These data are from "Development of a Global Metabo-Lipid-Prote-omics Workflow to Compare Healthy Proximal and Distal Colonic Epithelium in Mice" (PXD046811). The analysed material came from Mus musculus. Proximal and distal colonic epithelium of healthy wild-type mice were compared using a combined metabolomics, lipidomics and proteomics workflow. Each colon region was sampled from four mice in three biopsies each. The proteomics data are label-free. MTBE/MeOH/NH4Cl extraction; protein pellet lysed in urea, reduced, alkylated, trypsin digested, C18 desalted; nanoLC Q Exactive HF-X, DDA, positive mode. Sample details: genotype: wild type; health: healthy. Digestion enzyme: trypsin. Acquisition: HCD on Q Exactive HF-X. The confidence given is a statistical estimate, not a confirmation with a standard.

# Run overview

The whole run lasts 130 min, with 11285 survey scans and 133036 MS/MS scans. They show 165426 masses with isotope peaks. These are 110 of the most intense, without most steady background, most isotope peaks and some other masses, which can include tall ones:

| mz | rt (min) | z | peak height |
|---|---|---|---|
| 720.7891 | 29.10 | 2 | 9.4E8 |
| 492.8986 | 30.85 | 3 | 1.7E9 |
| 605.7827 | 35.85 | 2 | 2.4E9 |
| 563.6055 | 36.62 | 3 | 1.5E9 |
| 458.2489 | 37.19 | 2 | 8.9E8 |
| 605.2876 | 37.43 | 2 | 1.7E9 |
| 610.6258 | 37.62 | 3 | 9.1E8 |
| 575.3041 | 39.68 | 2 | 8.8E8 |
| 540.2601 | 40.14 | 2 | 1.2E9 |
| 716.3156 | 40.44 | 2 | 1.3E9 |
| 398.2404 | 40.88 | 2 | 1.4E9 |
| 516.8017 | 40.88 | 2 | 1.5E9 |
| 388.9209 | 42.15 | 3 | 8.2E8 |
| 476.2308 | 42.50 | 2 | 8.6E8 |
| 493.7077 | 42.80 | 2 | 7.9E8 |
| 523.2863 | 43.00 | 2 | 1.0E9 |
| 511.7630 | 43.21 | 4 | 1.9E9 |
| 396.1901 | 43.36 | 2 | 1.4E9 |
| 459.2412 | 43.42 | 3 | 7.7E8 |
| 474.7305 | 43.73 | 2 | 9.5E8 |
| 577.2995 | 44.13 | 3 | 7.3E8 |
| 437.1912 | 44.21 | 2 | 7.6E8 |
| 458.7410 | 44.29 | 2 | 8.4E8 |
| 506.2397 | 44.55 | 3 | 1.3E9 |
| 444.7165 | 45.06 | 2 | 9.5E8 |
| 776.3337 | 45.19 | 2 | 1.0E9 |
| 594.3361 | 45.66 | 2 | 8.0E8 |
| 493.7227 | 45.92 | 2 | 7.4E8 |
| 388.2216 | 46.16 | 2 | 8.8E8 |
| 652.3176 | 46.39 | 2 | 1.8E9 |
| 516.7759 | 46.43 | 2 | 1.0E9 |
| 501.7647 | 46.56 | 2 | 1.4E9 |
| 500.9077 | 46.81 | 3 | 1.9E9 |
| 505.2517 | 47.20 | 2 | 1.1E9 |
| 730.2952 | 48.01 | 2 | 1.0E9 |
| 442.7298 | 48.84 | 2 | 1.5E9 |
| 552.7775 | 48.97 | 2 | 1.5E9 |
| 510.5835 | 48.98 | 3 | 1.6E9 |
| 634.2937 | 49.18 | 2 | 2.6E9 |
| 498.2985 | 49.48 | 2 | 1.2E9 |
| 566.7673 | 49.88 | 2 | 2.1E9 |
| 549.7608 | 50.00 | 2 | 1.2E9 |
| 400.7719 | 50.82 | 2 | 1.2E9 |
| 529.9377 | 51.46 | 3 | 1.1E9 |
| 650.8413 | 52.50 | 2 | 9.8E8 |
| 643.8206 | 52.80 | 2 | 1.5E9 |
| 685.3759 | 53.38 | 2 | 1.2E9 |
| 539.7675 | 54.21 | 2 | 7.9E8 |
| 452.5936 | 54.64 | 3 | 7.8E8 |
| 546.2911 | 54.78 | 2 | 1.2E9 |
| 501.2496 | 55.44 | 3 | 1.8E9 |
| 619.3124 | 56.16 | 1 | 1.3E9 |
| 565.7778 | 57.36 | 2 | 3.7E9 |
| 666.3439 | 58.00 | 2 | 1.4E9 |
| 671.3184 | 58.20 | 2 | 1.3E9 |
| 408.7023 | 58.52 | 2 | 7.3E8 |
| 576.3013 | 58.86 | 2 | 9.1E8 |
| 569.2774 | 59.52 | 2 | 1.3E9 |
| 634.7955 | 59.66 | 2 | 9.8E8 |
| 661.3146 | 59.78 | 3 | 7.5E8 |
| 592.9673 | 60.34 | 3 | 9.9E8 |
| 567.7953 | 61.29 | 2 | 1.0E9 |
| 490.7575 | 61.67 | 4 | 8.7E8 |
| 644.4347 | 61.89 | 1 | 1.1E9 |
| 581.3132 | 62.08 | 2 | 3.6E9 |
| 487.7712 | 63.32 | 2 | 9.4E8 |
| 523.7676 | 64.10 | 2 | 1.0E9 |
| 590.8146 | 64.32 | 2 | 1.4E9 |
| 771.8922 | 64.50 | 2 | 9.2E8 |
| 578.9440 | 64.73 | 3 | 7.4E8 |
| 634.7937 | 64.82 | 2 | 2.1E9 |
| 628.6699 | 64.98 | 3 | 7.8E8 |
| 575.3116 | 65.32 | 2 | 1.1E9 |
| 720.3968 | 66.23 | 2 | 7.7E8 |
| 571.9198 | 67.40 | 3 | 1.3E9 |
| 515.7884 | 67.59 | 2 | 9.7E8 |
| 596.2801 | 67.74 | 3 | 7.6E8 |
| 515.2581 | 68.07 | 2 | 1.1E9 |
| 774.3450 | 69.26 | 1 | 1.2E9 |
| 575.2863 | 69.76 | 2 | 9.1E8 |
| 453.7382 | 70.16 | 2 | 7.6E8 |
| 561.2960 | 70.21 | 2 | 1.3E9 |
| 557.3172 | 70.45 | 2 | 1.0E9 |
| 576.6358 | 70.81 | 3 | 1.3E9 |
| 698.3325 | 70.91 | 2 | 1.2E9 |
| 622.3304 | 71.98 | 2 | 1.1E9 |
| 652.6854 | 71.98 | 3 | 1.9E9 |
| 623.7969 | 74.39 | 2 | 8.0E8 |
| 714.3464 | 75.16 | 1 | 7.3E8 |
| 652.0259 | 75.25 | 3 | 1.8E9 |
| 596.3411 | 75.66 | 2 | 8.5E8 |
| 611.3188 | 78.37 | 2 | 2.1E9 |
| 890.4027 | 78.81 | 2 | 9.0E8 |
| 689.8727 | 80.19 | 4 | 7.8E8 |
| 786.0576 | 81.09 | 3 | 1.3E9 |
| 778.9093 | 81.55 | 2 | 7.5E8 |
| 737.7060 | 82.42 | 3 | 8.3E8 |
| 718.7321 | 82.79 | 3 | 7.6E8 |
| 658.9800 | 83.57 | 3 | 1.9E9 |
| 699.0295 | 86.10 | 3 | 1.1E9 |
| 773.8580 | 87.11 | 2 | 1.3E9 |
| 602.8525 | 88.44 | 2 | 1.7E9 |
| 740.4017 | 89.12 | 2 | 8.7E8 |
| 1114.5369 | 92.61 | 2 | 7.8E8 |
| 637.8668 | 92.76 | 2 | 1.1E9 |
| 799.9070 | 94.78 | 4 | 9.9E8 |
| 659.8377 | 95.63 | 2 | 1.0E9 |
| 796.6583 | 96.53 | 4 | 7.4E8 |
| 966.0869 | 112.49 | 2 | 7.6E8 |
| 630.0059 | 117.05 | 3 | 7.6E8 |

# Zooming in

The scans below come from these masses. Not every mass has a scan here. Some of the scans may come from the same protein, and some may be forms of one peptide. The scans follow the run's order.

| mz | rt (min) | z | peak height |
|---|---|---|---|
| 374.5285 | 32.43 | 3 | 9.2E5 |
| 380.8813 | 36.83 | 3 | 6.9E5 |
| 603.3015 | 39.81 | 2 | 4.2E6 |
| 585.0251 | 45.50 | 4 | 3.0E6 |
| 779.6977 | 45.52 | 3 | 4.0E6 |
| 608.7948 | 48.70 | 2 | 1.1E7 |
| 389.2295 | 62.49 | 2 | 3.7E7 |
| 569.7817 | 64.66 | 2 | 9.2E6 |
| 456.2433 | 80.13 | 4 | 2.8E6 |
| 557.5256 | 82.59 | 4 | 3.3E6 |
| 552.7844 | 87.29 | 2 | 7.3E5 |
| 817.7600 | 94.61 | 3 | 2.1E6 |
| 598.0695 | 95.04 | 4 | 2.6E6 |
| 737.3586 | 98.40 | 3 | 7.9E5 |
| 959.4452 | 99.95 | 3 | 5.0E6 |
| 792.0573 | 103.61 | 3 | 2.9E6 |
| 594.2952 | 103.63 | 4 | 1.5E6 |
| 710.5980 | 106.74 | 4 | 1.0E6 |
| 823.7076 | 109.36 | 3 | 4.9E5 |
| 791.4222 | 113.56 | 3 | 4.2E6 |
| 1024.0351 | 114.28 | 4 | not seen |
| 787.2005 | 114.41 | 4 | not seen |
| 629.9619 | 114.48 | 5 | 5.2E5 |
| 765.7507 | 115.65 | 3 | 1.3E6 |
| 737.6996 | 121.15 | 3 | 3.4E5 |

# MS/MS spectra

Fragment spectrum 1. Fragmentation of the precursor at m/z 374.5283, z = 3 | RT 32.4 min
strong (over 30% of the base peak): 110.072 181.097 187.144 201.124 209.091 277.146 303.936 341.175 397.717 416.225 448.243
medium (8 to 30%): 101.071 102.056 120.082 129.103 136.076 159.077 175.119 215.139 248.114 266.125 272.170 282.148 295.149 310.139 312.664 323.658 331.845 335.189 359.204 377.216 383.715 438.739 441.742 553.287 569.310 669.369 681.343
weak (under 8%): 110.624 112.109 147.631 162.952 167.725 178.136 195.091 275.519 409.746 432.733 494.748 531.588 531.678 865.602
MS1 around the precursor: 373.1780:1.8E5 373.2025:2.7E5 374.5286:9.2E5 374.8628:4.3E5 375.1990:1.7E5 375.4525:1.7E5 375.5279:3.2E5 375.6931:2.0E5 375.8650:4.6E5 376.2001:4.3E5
First choice: EPTLGAHGPSR [almost certain]
Ions assigned:
m/z 175.119: y1
m/z 359.204: y3
m/z 416.225: y4
m/z 553.287: y5
m/z 277.146: y5^2
m/z 312.664: y6^2
m/z 681.343: y7
m/z 341.175: y7^2
m/z 397.717: y8^2
m/z 448.243: y9^2
m/z 209.091: b2-18
m/z 310.139: b3-18
m/z 102.056: a1
m/z 187.144: int(TL-28)
m/z 215.139: int(TL)
m/z 266.125: int(GAH)
m/z 110.072: Imm-H

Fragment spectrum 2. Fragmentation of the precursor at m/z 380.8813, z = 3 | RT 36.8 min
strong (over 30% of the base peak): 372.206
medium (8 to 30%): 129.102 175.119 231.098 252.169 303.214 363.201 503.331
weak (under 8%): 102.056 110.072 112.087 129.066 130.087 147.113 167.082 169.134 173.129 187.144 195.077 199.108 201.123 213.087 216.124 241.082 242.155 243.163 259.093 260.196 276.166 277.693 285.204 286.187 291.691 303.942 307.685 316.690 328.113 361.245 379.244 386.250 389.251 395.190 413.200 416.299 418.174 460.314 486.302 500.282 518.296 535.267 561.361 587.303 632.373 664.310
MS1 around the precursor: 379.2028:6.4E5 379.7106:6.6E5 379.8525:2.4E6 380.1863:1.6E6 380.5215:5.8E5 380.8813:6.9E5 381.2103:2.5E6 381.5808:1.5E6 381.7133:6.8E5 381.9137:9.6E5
First choice: HQRSESLRK [almost certain]
Ions assigned:
m/z 147.113: y1
m/z 303.214: y2
m/z 416.299: y3
m/z 503.331: y4
m/z 252.169: y4^2
m/z 632.373: y5
m/z 316.690: y5^2
m/z 129.102: y1-18
m/z 130.087: y1-17
m/z 286.187: y2-17
m/z 486.302: y4-17
m/z 243.163: y4-18^2
m/z 307.685: y5-18^2
m/z 102.056: Imm-E
m/z 110.072: Imm-H
m/z 112.087: Imm-R-17
Another precursor seems to contribute: RKTPVTVTLK (3+, m/z 381.58): y2 260.196, b2 285.204, y3 361.245, b3 386.250, y4 460.314, y5 561.361

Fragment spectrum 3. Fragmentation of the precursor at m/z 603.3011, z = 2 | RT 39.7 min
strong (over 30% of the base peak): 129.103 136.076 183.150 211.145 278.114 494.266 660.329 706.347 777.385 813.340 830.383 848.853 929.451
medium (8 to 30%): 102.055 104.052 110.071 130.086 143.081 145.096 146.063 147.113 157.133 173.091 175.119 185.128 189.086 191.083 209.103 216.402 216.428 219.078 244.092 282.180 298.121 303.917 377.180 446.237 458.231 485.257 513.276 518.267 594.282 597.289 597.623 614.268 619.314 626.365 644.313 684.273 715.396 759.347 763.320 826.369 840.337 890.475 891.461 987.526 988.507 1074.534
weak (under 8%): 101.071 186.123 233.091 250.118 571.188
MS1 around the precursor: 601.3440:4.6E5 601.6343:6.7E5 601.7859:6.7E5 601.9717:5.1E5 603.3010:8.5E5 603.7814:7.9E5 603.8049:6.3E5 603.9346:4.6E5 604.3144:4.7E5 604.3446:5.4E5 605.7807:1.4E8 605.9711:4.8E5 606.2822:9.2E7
First choice: MSPLASTQSQR [almost certain]
Ions assigned:
m/z 175.119: y1
m/z 518.267: y4
m/z 619.314: y5
m/z 706.347: y6
m/z 777.385: y7
m/z 890.475: y8
m/z 987.526: y9
m/z 494.266: y9^2
m/z 219.078: b2
m/z 485.257: y9-18^2
m/z 298.121: b3-18
m/z 191.083: a2
m/z 282.180: int(PLA)
m/z 101.071: Imm-Q
m/z 104.052: Imm-M

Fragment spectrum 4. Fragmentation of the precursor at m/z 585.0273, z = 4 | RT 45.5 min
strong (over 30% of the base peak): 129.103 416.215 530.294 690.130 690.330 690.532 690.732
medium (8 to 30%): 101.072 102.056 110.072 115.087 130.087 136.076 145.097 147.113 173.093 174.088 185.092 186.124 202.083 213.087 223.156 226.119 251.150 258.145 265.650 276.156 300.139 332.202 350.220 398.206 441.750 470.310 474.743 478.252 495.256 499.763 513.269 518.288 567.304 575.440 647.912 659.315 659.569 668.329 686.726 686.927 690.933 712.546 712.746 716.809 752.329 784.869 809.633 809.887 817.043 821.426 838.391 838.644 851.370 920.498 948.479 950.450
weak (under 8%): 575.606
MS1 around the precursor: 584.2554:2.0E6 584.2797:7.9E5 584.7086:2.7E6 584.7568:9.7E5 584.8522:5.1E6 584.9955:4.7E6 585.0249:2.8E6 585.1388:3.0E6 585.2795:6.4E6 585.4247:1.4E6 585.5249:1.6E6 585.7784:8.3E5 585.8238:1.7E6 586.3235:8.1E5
First choice: NSSYAHGGLDSN(+0.98)GKPADAVYGQK [highly likely]
Ions assigned:
m/z 147.113: y1
m/z 495.256: y4
m/z 948.479: y9
m/z 474.743: y9^2
m/z 567.304: y11^2
m/z 668.329: y13^2
m/z 202.083: b2
m/z 129.103: y1-18
m/z 130.087: y1-17
m/z 258.145: y2-17
m/z 174.088: a2
m/z 101.072: Imm-Q
m/z 110.072: Imm-H
m/z 136.076: Imm-Y

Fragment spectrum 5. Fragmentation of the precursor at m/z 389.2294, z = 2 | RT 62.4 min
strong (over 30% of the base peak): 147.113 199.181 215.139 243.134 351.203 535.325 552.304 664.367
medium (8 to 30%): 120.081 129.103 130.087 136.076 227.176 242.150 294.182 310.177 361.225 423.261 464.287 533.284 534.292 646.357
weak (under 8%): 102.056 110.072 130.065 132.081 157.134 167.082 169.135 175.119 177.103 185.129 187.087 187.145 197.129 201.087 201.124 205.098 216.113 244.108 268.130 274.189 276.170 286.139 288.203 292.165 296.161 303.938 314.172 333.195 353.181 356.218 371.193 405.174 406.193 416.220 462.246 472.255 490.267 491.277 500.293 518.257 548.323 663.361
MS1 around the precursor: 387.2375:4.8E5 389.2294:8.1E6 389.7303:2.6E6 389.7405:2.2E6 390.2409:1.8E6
First choice: IEALGFK [almost certain]
Ions assigned:
m/z 147.113: y1
m/z 294.182: y2
m/z 351.203: y3
m/z 464.287: y4
m/z 535.325: y5
m/z 664.367: y6
m/z 243.134: b2
m/z 314.172: b3
m/z 129.103: y1-18
m/z 130.087: y1-17
m/z 276.170: y2-18
m/z 333.195: y3-18
m/z 646.357: y6-18
m/z 296.161: b3-18
m/z 215.139: a2
m/z 157.134: int(AL-28)
m/z 177.103: int(GF-28)
m/z 185.129: int(AL)
m/z 201.087: int(EA)
m/z 205.098: int(GF)
m/z 242.150: int(ALG)
m/z 371.193: int(EALG)
m/z 102.056: Imm-E
m/z 120.081: Imm-F

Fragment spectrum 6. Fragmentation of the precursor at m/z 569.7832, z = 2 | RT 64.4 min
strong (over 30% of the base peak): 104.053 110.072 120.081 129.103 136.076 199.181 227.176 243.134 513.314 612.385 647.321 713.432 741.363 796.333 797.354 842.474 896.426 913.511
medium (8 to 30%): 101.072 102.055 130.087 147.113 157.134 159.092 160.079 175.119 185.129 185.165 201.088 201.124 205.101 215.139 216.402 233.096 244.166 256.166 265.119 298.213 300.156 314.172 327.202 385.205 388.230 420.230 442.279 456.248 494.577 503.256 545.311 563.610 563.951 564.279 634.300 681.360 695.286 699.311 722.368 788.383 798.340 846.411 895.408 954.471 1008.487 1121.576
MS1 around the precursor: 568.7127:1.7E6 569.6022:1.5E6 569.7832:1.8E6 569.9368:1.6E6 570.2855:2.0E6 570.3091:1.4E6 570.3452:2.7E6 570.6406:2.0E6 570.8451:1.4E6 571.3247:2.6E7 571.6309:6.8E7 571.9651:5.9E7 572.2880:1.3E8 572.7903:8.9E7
First choice: IEVYMDGGVR [almost certain]
Ions assigned:
m/z 175.119: y1
m/z 388.230: y4
m/z 503.256: y5
m/z 634.300: y6
m/z 797.354: y7
m/z 896.426: y8
m/z 243.134: b2
m/z 215.139: a2
m/z 102.055: Imm-E
m/z 104.053: Imm-M
m/z 136.076: Imm-Y
Another precursor seems to contribute: MTESHLLVTC(+57.02)DC(+57.02)LK (3+, m/z 569.60): y1 147.113, b2 233.096, y3 420.230, y5 695.286, b6 699.311, y6 796.333, y8 1008.487

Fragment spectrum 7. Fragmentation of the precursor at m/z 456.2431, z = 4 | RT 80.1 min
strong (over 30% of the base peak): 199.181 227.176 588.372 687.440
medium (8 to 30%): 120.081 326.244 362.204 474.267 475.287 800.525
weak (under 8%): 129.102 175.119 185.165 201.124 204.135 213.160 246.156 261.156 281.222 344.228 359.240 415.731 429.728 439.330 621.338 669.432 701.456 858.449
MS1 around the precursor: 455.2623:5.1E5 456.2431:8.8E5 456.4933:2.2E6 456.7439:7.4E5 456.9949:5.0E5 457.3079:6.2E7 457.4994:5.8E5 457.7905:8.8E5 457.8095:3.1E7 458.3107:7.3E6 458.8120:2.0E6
First choice: KKWDSNVIETFDIAR [highly likely]
Ions assigned:
m/z 175.119: y1
m/z 246.156: y2
m/z 359.240: y3
m/z 474.267: y4
m/z 621.338: y5
m/z 129.102: b2^2
m/z 858.449: b7
m/z 429.728: b7^2
m/z 120.081: Imm-F

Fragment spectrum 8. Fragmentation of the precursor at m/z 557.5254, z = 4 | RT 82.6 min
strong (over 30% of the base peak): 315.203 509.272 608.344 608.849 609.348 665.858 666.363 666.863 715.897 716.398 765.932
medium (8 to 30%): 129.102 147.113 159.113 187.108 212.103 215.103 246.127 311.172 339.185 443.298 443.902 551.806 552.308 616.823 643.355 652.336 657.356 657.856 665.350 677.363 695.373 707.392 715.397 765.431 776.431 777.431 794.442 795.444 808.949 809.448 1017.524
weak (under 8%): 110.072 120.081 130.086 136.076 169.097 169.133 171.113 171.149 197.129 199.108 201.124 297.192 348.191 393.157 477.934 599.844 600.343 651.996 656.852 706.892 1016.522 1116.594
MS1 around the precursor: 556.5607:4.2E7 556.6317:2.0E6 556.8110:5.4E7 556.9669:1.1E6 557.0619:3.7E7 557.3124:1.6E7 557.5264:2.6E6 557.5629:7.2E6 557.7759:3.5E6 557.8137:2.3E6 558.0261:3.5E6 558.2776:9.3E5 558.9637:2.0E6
First choice: C(+57.02)LC(+57.02)VDHLPPGFSDVDALRR [highly likely]
Ions assigned:
m/z 311.172: y8^3
m/z 616.823: y11^2
m/z 665.350: y12^2
m/z 443.902: y12^3
m/z 651.996: y17^3
m/z 393.157: b6^2
m/z 246.127: a2
m/z 110.072: Imm-H
m/z 120.081: Imm-F
m/z 652.336: y17^3 13C
Another precursor seems to contribute: VPTPNVSVVDLTC(+57.02)RLEKPAK (4+, m/z 556.56): y1 147.113, b2 197.129, y3 315.203, y4 443.298, b5 509.272, b6 608.344, b7 695.373, b8 794.442

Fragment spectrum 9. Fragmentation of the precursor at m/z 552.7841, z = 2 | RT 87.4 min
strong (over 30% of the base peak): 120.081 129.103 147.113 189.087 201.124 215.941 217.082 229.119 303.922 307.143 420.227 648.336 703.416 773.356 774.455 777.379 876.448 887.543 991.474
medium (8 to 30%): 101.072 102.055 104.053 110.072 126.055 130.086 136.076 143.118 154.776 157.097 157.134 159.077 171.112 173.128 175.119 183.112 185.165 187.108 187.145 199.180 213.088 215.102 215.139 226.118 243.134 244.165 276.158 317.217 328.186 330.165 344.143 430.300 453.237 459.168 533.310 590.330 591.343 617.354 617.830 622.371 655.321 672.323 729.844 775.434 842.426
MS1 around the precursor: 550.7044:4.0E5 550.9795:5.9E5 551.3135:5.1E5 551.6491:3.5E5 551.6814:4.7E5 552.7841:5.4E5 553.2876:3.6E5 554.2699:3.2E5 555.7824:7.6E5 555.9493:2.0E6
First choice: IDVEDILC(+57.02)K [almost certain]
Ions assigned:
m/z 147.113: y1
m/z 307.143: y2
m/z 420.227: y3
m/z 533.310: y4
m/z 648.336: y5
m/z 777.379: y6
m/z 876.448: y7
m/z 991.474: y8
m/z 229.119: b2
m/z 328.186: b3
m/z 129.103: y1-18
m/z 130.086: y1-17
m/z 201.124: a2
m/z 344.143: int(DVE)
m/z 459.168: int(DVED)
m/z 102.055: Imm-E

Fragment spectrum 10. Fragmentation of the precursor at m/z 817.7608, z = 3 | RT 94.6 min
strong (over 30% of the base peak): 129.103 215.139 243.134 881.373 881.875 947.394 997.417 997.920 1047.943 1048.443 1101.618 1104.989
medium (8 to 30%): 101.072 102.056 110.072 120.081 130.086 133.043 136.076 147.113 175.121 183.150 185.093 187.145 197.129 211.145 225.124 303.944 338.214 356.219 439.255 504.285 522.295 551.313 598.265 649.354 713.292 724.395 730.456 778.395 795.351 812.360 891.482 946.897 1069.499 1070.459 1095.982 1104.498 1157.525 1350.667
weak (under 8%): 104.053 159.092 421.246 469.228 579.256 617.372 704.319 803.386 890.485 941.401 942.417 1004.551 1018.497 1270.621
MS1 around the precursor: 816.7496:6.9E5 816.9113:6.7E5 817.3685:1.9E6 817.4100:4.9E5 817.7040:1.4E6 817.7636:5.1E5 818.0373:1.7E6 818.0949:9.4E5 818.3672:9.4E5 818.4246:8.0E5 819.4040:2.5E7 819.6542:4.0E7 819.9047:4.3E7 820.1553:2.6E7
First choice: KLEVFLC(+57.02)C(+57.02)ATQPIIESSTNIK [highly likely]
Ions assigned:
m/z 147.113: y1
m/z 649.354: y6
m/z 778.395: y7
m/z 891.482: y8
m/z 1004.551: y9
m/z 1101.618: y10
m/z 551.313: y10^2
m/z 617.372: b5
m/z 730.456: b6
m/z 890.485: b7
m/z 1350.667: b11
m/z 129.103: y1-18
m/z 130.086: y1-17
m/z 101.072: Imm-Q
m/z 102.056: Imm-E
m/z 120.081: Imm-F
m/z 133.043: Imm-C(cam)

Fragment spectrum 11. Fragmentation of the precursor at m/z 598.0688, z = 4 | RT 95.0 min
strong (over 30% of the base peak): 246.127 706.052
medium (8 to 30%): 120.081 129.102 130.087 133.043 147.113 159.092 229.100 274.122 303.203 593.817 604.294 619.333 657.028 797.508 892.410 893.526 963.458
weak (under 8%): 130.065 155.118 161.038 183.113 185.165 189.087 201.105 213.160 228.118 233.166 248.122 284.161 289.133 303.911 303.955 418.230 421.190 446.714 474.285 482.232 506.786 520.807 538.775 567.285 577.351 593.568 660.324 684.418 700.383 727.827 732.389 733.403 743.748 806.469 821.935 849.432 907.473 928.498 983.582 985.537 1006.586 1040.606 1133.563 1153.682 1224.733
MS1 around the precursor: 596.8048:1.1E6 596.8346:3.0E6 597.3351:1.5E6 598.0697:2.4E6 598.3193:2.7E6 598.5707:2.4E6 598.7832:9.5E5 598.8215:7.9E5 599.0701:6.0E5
First choice: C(+57.02)IFLGRPIIWGLAC(+57.02)KGEDGVK [almost certain]
Ions assigned:
m/z 147.113: y1
m/z 303.203: y3
m/z 418.230: y4
m/z 604.294: y6
m/z 732.389: y7
m/z 446.714: y8^2
m/z 963.458: y9
m/z 482.232: y9^2
m/z 538.775: y10^2
m/z 1133.563: y11
m/z 567.285: y11^2
m/z 660.324: y12^2
m/z 821.935: y15^2
m/z 928.498: y17^2
m/z 619.333: y17^3
m/z 657.028: y18^3
m/z 706.052: y19^3
m/z 743.748: y20^3
m/z 274.122: b2
m/z 421.190: b3
m/z 129.102: y1-18
m/z 130.087: y1-17
m/z 201.105: y4-17^2
m/z 133.043: a1
m/z 246.127: a2
m/z 593.568: precursor-18^4
m/z 593.817: precursor-17^4
m/z 289.133: int(C(+57.02)K)
m/z 474.285: int(FLGR)
m/z 120.081: Imm-F
m/z 159.092: Imm-W

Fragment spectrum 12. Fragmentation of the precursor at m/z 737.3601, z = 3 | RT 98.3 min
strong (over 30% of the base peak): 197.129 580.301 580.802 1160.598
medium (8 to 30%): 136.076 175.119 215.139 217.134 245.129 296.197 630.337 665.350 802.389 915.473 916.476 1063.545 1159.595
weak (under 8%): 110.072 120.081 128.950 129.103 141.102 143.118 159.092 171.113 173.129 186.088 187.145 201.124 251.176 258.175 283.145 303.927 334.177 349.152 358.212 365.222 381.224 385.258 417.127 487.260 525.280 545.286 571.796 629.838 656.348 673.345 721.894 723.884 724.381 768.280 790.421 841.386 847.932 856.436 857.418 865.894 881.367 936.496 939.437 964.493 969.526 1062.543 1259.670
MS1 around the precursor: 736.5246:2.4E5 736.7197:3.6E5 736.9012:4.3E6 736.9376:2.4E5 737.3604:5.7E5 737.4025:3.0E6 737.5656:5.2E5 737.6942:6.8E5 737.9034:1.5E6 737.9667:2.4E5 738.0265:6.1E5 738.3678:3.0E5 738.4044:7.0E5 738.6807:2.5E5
First choice: C(+39.99)LC(+57.02)VDHLPPGFSDVDALRR [about even]
Ions assigned:
m/z 175.119: y1
m/z 258.175: y4^2
m/z 365.222: y6^2
m/z 665.350: y12^2
m/z 721.894: y13^2
m/z 790.421: y14^2
m/z 847.932: y15^2
m/z 417.127: b3
m/z 768.280: b6
m/z 881.367: b7
m/z 656.348: y12-18^2
m/z 110.072: Imm-H
m/z 120.081: Imm-F

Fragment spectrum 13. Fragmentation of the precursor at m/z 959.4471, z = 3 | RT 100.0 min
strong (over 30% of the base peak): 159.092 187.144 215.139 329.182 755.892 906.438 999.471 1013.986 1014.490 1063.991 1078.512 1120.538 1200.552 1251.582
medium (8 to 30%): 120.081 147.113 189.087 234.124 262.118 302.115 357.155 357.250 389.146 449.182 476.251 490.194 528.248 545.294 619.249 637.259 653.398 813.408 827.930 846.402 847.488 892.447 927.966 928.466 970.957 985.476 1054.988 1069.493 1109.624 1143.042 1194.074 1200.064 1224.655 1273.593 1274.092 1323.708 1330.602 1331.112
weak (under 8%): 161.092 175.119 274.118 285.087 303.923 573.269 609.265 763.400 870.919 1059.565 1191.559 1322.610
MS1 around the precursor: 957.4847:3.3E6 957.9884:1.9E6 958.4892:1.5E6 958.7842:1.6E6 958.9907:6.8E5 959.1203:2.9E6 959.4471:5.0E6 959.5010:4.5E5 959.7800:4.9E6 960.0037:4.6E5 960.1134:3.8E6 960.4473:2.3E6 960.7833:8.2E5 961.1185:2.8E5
First choice: TSWDFIEGEADDGITYNDNLAAFRR [almost certain]
Ions assigned:
m/z 175.119: y1
m/z 847.488: y7
m/z 755.892: y13^2
m/z 813.408: y14^2
m/z 870.919: y15^2
m/z 906.438: y16^2
m/z 970.957: y17^2
m/z 999.471: y18^2
m/z 1063.991: y19^2
m/z 1120.538: y20^2
m/z 1194.074: y21^2
m/z 1251.582: y22^2
m/z 189.087: b2
m/z 490.194: b4
m/z 637.259: b5
m/z 1054.988: y19-18^2
m/z 357.155: b3-18
m/z 619.249: b5-18
m/z 161.092: a2
m/z 609.265: a5
m/z 274.118: int(SW)
m/z 302.115: int(WD)
m/z 389.146: int(SWD)
m/z 449.182: int(WDF)
m/z 120.081: Imm-F
m/z 159.092: Imm-W
Another precursor seems to contribute: TLNFNEEGDAEEAMVDNWRPAQPLK (3+, m/z 958.78): y1 147.113, b2 215.139, b3 329.182, y3 357.250, b4 476.251, y6 653.398, y9 1109.624, y10 1224.655

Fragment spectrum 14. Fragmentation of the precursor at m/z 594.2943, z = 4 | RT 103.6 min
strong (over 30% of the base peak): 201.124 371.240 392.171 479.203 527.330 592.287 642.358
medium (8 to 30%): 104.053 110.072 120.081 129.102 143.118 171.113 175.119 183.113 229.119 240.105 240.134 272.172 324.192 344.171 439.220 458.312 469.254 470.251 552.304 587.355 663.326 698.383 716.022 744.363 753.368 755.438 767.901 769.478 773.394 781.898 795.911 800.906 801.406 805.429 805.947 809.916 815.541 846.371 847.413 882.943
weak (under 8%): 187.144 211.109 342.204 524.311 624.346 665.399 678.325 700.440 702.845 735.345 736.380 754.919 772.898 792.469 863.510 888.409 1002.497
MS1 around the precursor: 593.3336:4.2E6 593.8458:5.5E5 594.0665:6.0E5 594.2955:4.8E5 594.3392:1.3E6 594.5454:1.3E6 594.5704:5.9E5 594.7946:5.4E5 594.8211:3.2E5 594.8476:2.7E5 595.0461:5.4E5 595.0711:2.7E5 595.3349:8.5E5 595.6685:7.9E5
First choice: EVLDILKEELHTC(+57.02)MALSGC(+57.02)R [highly likely]
Ions assigned:
m/z 175.119: y1
m/z 392.171: y3
m/z 479.203: y4
m/z 240.105: y4^2
m/z 592.287: y5
m/z 663.326: y6
m/z 678.325: y17^3
m/z 716.022: y18^3
m/z 229.119: b2
m/z 342.204: b3
m/z 211.109: b2-18
m/z 324.192: b3-18
m/z 439.220: b4-18
m/z 552.304: b5-18
m/z 781.898: b13-18^2
m/z 847.413: b14-18^2
m/z 882.943: b15-18^2
m/z 201.124: a2
m/z 104.053: Imm-M
m/z 110.072: Imm-H
Another precursor seems to contribute: EKEYLQTLHFDTLLDGVVPR (4+, m/z 594.07): y2 272.172, y3 371.240, y5 527.330, y6 642.358, y7 755.438

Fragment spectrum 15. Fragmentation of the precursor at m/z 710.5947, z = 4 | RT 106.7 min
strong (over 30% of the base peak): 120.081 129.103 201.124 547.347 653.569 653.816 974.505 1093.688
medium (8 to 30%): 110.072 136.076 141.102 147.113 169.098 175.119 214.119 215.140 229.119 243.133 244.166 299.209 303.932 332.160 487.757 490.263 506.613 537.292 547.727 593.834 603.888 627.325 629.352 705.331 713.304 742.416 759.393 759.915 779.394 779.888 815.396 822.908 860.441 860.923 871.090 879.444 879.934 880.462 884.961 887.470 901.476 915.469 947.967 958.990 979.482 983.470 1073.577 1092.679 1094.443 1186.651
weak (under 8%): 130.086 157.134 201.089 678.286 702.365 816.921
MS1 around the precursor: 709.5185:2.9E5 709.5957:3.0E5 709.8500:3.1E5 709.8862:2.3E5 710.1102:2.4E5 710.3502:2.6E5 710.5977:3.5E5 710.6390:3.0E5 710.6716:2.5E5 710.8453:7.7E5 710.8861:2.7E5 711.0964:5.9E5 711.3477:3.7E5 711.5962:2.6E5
First choice: DLPAMDKDSFSDPYAIVSFLHQSQK [almost certain]
Ions assigned:
m/z 147.113: y1
m/z 490.263: y4
m/z 627.325: y5
m/z 887.470: y7
m/z 974.505: y8
m/z 487.757: y8^2
m/z 1073.577: y9
m/z 537.292: y9^2
m/z 1186.651: y10
m/z 593.834: y10^2
m/z 629.352: y11^2
m/z 506.613: y13^3
m/z 816.921: y14^2
m/z 860.441: y15^2
m/z 871.090: y23^3
m/z 653.569: y23^4
m/z 229.119: b2
m/z 129.103: y1-18
m/z 130.086: y1-17
m/z 702.365: y12-17^2
m/z 201.124: a2
m/z 141.102: int(PA-28)
m/z 169.098: int(PA)
m/z 332.160: int(PYA)
m/z 110.072: Imm-H
m/z 120.081: Imm-F
m/z 136.076: Imm-Y
m/z 653.816: y23^4 13C

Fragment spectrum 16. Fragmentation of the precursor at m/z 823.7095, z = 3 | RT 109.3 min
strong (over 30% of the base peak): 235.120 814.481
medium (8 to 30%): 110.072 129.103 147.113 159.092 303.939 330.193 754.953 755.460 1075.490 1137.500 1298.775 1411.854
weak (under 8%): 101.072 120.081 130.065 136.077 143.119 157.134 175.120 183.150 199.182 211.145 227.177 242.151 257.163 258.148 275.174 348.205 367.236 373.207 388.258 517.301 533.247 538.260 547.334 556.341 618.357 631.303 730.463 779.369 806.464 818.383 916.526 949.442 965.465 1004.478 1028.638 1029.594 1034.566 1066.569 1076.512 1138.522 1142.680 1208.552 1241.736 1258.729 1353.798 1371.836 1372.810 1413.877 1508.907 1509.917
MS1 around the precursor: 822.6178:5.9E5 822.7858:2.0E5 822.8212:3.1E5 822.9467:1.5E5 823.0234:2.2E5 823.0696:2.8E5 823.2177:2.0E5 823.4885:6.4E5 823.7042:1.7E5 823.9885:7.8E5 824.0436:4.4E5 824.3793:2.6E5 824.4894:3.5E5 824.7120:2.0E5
First choice: DSFRPSAGWAWAGDWFVC(+57.02)PEK [almost certain]
Ions assigned:
m/z 147.113: y1
m/z 373.207: y3
m/z 533.247: y4
m/z 779.369: y6
m/z 965.465: y7
m/z 1137.500: y9
m/z 1208.552: y10
m/z 818.383: b8
m/z 1004.478: b9
m/z 1075.490: b10
m/z 538.260: b10^2
m/z 631.303: b11^2
m/z 129.103: y1-18
m/z 258.148: y2-18
m/z 120.081: Imm-F
m/z 159.092: Imm-W
Another precursor seems to contribute: HPIGVLLNAITELQK (2+, m/z 823.49): b2 235.120, y2 275.174, b3 348.205, y3 388.258, y4 517.301, b7 730.463, b10 1028.638, y9 1029.594, y10 1142.680, b12 1258.729, y12 1298.775, y13 1411.854, y14 1508.907

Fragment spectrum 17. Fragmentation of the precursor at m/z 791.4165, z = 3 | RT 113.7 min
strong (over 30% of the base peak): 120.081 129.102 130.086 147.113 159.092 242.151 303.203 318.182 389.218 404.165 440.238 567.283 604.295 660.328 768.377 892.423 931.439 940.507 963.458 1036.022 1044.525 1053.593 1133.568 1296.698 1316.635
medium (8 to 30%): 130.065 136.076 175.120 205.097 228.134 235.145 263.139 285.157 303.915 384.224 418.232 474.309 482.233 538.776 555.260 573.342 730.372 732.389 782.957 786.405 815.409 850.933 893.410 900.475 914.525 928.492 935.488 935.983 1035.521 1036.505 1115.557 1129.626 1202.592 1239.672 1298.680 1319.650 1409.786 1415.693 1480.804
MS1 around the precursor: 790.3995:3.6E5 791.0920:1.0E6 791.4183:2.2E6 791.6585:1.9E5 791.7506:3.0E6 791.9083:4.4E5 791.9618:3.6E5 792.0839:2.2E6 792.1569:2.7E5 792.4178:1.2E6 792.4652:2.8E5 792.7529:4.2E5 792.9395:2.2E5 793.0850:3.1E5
Against scan 11, this peptide measures about 17.02 Da lighter. The peaks in common include that scan's y7, y9, y9^2, y10^2, y11, y11^2, y12^2 and y17^2. Shifted by that mass: scan 11's b3 to 404.165.
First choice: C(+39.99)IFLGRPIIWGLAC(+57.02)KGEDGVK [more likely than not]
Ions assigned:
m/z 147.113: y1
m/z 303.203: y3
m/z 418.232: y4
m/z 604.295: y6
m/z 732.389: y7
m/z 892.423: y8
m/z 963.458: y9
m/z 482.233: y9^2
m/z 538.776: y10^2
m/z 1133.568: y11
m/z 567.283: y11^2
m/z 1319.650: y12
m/z 660.328: y12^2
m/z 928.492: y17^2
m/z 404.165: b3
m/z 730.372: b6
m/z 940.507: b8
m/z 1053.593: b9
m/z 1239.672: b10
m/z 1296.698: b11
m/z 1409.786: b12
m/z 1480.804: b13
m/z 1035.521: b18^2
m/z 129.102: y1-18
m/z 130.086: y1-17
m/z 1115.557: y11-18
m/z 1415.693: y13-17
m/z 242.151: int(GLA)
m/z 318.182: int(FLG)
m/z 120.081: Imm-F
m/z 159.092: Imm-W
m/z 1036.022: b18^2 13C

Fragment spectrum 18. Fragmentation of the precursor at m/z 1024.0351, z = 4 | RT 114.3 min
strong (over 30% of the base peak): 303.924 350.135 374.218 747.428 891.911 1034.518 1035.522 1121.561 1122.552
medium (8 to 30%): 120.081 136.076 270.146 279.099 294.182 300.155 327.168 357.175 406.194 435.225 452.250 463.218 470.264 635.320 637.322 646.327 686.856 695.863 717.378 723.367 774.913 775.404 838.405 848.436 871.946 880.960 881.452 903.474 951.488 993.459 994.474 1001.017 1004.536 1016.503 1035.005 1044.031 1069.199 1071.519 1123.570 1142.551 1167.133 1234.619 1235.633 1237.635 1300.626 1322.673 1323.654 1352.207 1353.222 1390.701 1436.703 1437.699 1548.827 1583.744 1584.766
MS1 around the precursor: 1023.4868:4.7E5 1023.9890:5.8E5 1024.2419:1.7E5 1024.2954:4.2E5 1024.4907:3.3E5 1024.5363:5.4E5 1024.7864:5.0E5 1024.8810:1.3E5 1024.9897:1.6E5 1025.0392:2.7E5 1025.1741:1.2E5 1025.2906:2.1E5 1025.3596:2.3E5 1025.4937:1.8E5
First choice: TPASLGPLGC(+57.02)VHTVPATTPAASPLTFPTLDDFIPPHLQR [highly likely]
Ions assigned:
m/z 747.428: y6
m/z 374.218: y6^2
m/z 1237.635: y10
m/z 1548.827: y13
m/z 774.913: y13^2
m/z 848.436: y14^2
m/z 1167.133: y21^2
m/z 1352.207: y25^2
m/z 270.146: b3
m/z 357.175: b4
m/z 470.264: b5
m/z 646.327: b13^2
m/z 1390.701: b14
m/z 695.863: b14^2
m/z 880.960: b18^2
m/z 1044.031: b22^2
m/z 717.378: y12-18^2
m/z 452.250: b5-18
m/z 1035.522: b11-18
m/z 637.322: b13-18^2
m/z 686.856: b14-18^2
m/z 871.946: b18-18^2
m/z 300.155: int(TTP)
m/z 327.168: int(PAAS)
m/z 120.081: Imm-F

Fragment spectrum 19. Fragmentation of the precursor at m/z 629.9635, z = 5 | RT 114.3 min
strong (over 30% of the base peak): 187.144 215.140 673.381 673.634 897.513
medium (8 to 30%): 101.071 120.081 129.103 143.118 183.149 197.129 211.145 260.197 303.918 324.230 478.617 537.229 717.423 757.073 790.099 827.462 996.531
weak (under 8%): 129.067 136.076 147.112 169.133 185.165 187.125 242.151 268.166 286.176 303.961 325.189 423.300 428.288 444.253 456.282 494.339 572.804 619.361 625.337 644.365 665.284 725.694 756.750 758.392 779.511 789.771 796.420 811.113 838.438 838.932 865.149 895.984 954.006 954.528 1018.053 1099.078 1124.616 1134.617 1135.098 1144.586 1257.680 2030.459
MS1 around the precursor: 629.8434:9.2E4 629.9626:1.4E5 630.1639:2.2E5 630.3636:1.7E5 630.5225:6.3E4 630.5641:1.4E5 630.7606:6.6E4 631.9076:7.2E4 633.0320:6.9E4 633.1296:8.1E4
First choice: TLAGLPLLVAYKDDEIPVLKDELIHELK [almost certain]
Ions assigned:
m/z 147.112: y1
m/z 260.197: y2
m/z 996.531: y8
m/z 1124.616: y9
m/z 619.361: y10^2
m/z 717.423: y12^2
m/z 478.617: y12^3
m/z 895.984: y15^2
m/z 1099.078: y18^2
m/z 1134.617: y19^2
m/z 756.750: y19^3
m/z 789.771: y20^3
m/z 827.462: y21^3
m/z 865.149: y22^3
m/z 897.513: y23^3
m/z 215.140: b2
m/z 286.176: b3
m/z 456.282: b5
m/z 779.511: b8
m/z 129.103: y1-18
m/z 197.129: b2-18
m/z 268.166: b3-18
m/z 325.189: b4-18
m/z 187.144: a2
m/z 428.288: a5
m/z 101.071: int(AG-28)
m/z 129.067: int(AG)
m/z 183.149: int(LP-28)
m/z 211.145: int(LP)
m/z 242.151: int(LAG)
m/z 324.230: int(LPL)
m/z 423.300: int(PLLV)
m/z 136.076: Imm-Y
m/z 790.099: y20^3 13C

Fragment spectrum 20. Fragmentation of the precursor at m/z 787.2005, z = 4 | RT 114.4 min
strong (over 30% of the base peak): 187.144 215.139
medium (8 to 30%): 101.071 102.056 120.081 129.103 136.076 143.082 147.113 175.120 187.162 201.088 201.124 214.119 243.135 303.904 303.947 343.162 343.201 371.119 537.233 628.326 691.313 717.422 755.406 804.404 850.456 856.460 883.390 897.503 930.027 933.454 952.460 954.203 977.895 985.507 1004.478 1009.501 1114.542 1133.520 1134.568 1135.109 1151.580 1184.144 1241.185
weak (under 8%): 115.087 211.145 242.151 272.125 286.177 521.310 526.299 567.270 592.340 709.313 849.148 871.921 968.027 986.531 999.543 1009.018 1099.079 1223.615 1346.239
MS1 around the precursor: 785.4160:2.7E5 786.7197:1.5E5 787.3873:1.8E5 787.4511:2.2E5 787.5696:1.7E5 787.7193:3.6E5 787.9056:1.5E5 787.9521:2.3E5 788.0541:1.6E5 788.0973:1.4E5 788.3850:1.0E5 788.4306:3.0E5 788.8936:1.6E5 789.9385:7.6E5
Same neutral mass as scan 19, at another charge and at about the same time. Shared peaks include scan 19's b2, b3, y1, y12^2, y18^2 and y23^3.
First choice: TLAGLPLLVAYKDDEIPVLKDELIHELK [highly likely]
Ions assigned:
m/z 147.113: y1
m/z 526.299: y4
m/z 717.422: y12^2
m/z 1099.079: y18^2
m/z 1184.144: y20^2
m/z 897.503: y23^3
m/z 954.203: y25^3
m/z 977.895: y26^3
m/z 215.139: b2
m/z 286.177: b3
m/z 343.201: b4
m/z 129.103: y1-18
m/z 187.144: a2
m/z 242.151: int(LAG)
m/z 102.056: Imm-E
m/z 136.076: Imm-Y

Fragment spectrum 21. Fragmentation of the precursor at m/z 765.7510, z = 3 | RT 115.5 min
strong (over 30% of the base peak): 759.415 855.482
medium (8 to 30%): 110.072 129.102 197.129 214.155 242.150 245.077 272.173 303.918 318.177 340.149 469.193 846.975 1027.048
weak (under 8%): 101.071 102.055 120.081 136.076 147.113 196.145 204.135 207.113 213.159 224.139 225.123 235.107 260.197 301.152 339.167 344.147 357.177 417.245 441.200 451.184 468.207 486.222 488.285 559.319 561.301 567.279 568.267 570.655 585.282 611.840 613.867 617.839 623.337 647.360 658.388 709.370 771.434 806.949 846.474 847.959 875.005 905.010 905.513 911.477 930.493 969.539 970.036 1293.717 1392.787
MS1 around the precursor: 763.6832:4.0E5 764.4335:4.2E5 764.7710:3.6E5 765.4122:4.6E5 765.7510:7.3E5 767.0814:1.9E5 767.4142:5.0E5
First choice: QLDEVPASIDALREVVAAVNGK selected as M+1 [almost certain]
Ions assigned:
m/z 147.113: y1
m/z 204.135: y2
m/z 318.177: y3
m/z 417.245: y4
m/z 488.285: y5
m/z 559.319: y6
m/z 658.388: y7
m/z 613.867: y12^2
m/z 771.434: y15^2
m/z 806.949: y16^2
m/z 855.482: y17^2
m/z 905.010: y18^2
m/z 969.539: y19^2
m/z 1027.048: y20^2
m/z 242.150: b2
m/z 357.177: b3
m/z 486.222: b4
m/z 585.282: b5
m/z 129.102: y1-18
m/z 301.152: y3-17
m/z 846.474: y17-18^2
m/z 846.975: y17-17^2
m/z 224.139: b2-18
m/z 225.123: b2-17
m/z 339.167: b3-18
m/z 340.149: b3-17
m/z 468.207: b4-18
m/z 469.193: b4-17
m/z 567.279: b5-18
m/z 568.267: b5-17
m/z 930.493: b18-18^2
m/z 101.071: a1
m/z 214.155: a2
m/z 759.415: precursor-18^3
m/z 197.129: int(VP)
m/z 245.077: int(DE)
m/z 344.147: int(DEV)
m/z 441.200: int(DEVP)
m/z 102.055: Imm-E
m/z 905.513: y18^2 13C
m/z 970.036: y19^2 13C

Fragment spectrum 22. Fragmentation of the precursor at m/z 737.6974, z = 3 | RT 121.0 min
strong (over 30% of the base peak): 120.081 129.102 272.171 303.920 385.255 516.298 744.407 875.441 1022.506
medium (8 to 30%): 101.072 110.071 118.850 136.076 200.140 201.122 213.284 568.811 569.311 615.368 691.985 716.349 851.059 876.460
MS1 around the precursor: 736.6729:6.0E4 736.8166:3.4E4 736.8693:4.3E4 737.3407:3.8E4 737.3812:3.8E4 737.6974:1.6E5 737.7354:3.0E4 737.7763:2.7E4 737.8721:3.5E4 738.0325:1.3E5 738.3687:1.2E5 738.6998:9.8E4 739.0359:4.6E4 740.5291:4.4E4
First choice: KNPNFDVC(+57.02)TLFMEVMLPR [highly likely]
Ions assigned:
m/z 272.171: y2
m/z 385.255: y3
m/z 516.298: y4
m/z 615.368: y5
m/z 744.407: y6
m/z 875.441: y7
m/z 1022.506: y8
m/z 716.349: b6
m/z 120.081: Imm-F

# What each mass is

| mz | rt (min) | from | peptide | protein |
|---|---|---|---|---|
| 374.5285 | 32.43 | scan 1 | EPTLGAHGPSR | Raver1 |
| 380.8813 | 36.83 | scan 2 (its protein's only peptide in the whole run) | HQRSESLRK | Zfhx3 (rests on one peptide) |
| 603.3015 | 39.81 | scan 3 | MSPLASTQSQR | Endod1 |
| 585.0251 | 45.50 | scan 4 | NSSYAHGGLDSN(+0.98)GKPADAVYGQK | G3bp1 |
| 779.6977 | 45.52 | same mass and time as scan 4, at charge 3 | NSSYAHGGLDSN(+0.98)GKPADAVYGQK | G3bp1 |
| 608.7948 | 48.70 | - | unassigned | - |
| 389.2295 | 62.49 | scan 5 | IEALGFK | Hao2 |
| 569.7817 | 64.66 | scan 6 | IEVYMDGGVR | Hao2 |
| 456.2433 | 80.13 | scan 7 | KKWDSNVIETFDIAR | Stard10 |
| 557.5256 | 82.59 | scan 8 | C(+57.02)LC(+57.02)VDHLPPGFSDVDALRR | Raver1 |
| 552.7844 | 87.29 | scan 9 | IDVEDILC(+57.02)K | Tbc1d15 |
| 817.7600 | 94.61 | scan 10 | KLEVFLC(+57.02)C(+57.02)ATQPIIESSTNIK | Rp2 |
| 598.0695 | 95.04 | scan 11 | C(+57.02)IFLGRPIIWGLAC(+57.02)KGEDGVK | Hao2 |
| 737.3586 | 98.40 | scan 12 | C(+39.99)LC(+57.02)VDHLPPGFSDVDALRR (only a guess) | Raver1, if the peptide is right |
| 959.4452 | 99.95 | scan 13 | TSWDFIEGEADDGITYNDNLAAFRR | Hao2 |
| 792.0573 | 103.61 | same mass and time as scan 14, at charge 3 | EVLDILKEELHTC(+57.02)MALSGC(+57.02)R | Hao2 |
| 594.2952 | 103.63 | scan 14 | EVLDILKEELHTC(+57.02)MALSGC(+57.02)R | Hao2 |
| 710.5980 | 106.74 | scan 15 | DLPAMDKDSFSDPYAIVSFLHQSQK | Dysf |
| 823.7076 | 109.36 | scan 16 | DSFRPSAGWAWAGDWFVC(+57.02)PEK | Dysf |
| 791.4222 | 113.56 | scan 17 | C(+39.99)IFLGRPIIWGLAC(+57.02)KGEDGVK (uncertain) | Hao2, if the peptide is right |
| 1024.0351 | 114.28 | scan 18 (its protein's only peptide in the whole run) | TPASLGPLGC(+57.02)VHTVPATTPAASPLTFPTLDDFIPPHLQR | Sorbs1 (or a close relative) (rests on one peptide) |
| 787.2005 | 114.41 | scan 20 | TLAGLPLLVAYKDDEIPVLKDELIHELK | Eif5b |
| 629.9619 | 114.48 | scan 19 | TLAGLPLLVAYKDDEIPVLKDELIHELK | Eif5b |
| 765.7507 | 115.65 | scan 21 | QLDEVPASIDALREVVAAVNGK selected as M+1 | Hao2 |
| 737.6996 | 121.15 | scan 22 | KNPNFDVC(+57.02)TLFMEVMLPR | Dysf |

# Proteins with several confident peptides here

- Scans 1 and 8: 2 peptides of Ribonucleoprotein PTB-binding 1 (Raver1, Q9CW46). These scans cover residues 222-240 and 612-622 of its 748 residues. Scan 12 may belong here too.
- Scans 5, 6, 11, 13, 14 and 21: 6 peptides of 2-Hydroxyacid oxidase 2 (Hao2, Q9NYQ2). These scans cover residues 20-44, 145-151, 252-283 and 298-338 of its 353 residues. Scan 17 may belong here too.
- Scans 15, 16 and 22: 3 peptides of Dysferlin (Dysf, Q9ESD7). These scans cover residues 926-946, 1173-1197 and 1386-1403 of its 2090 residues.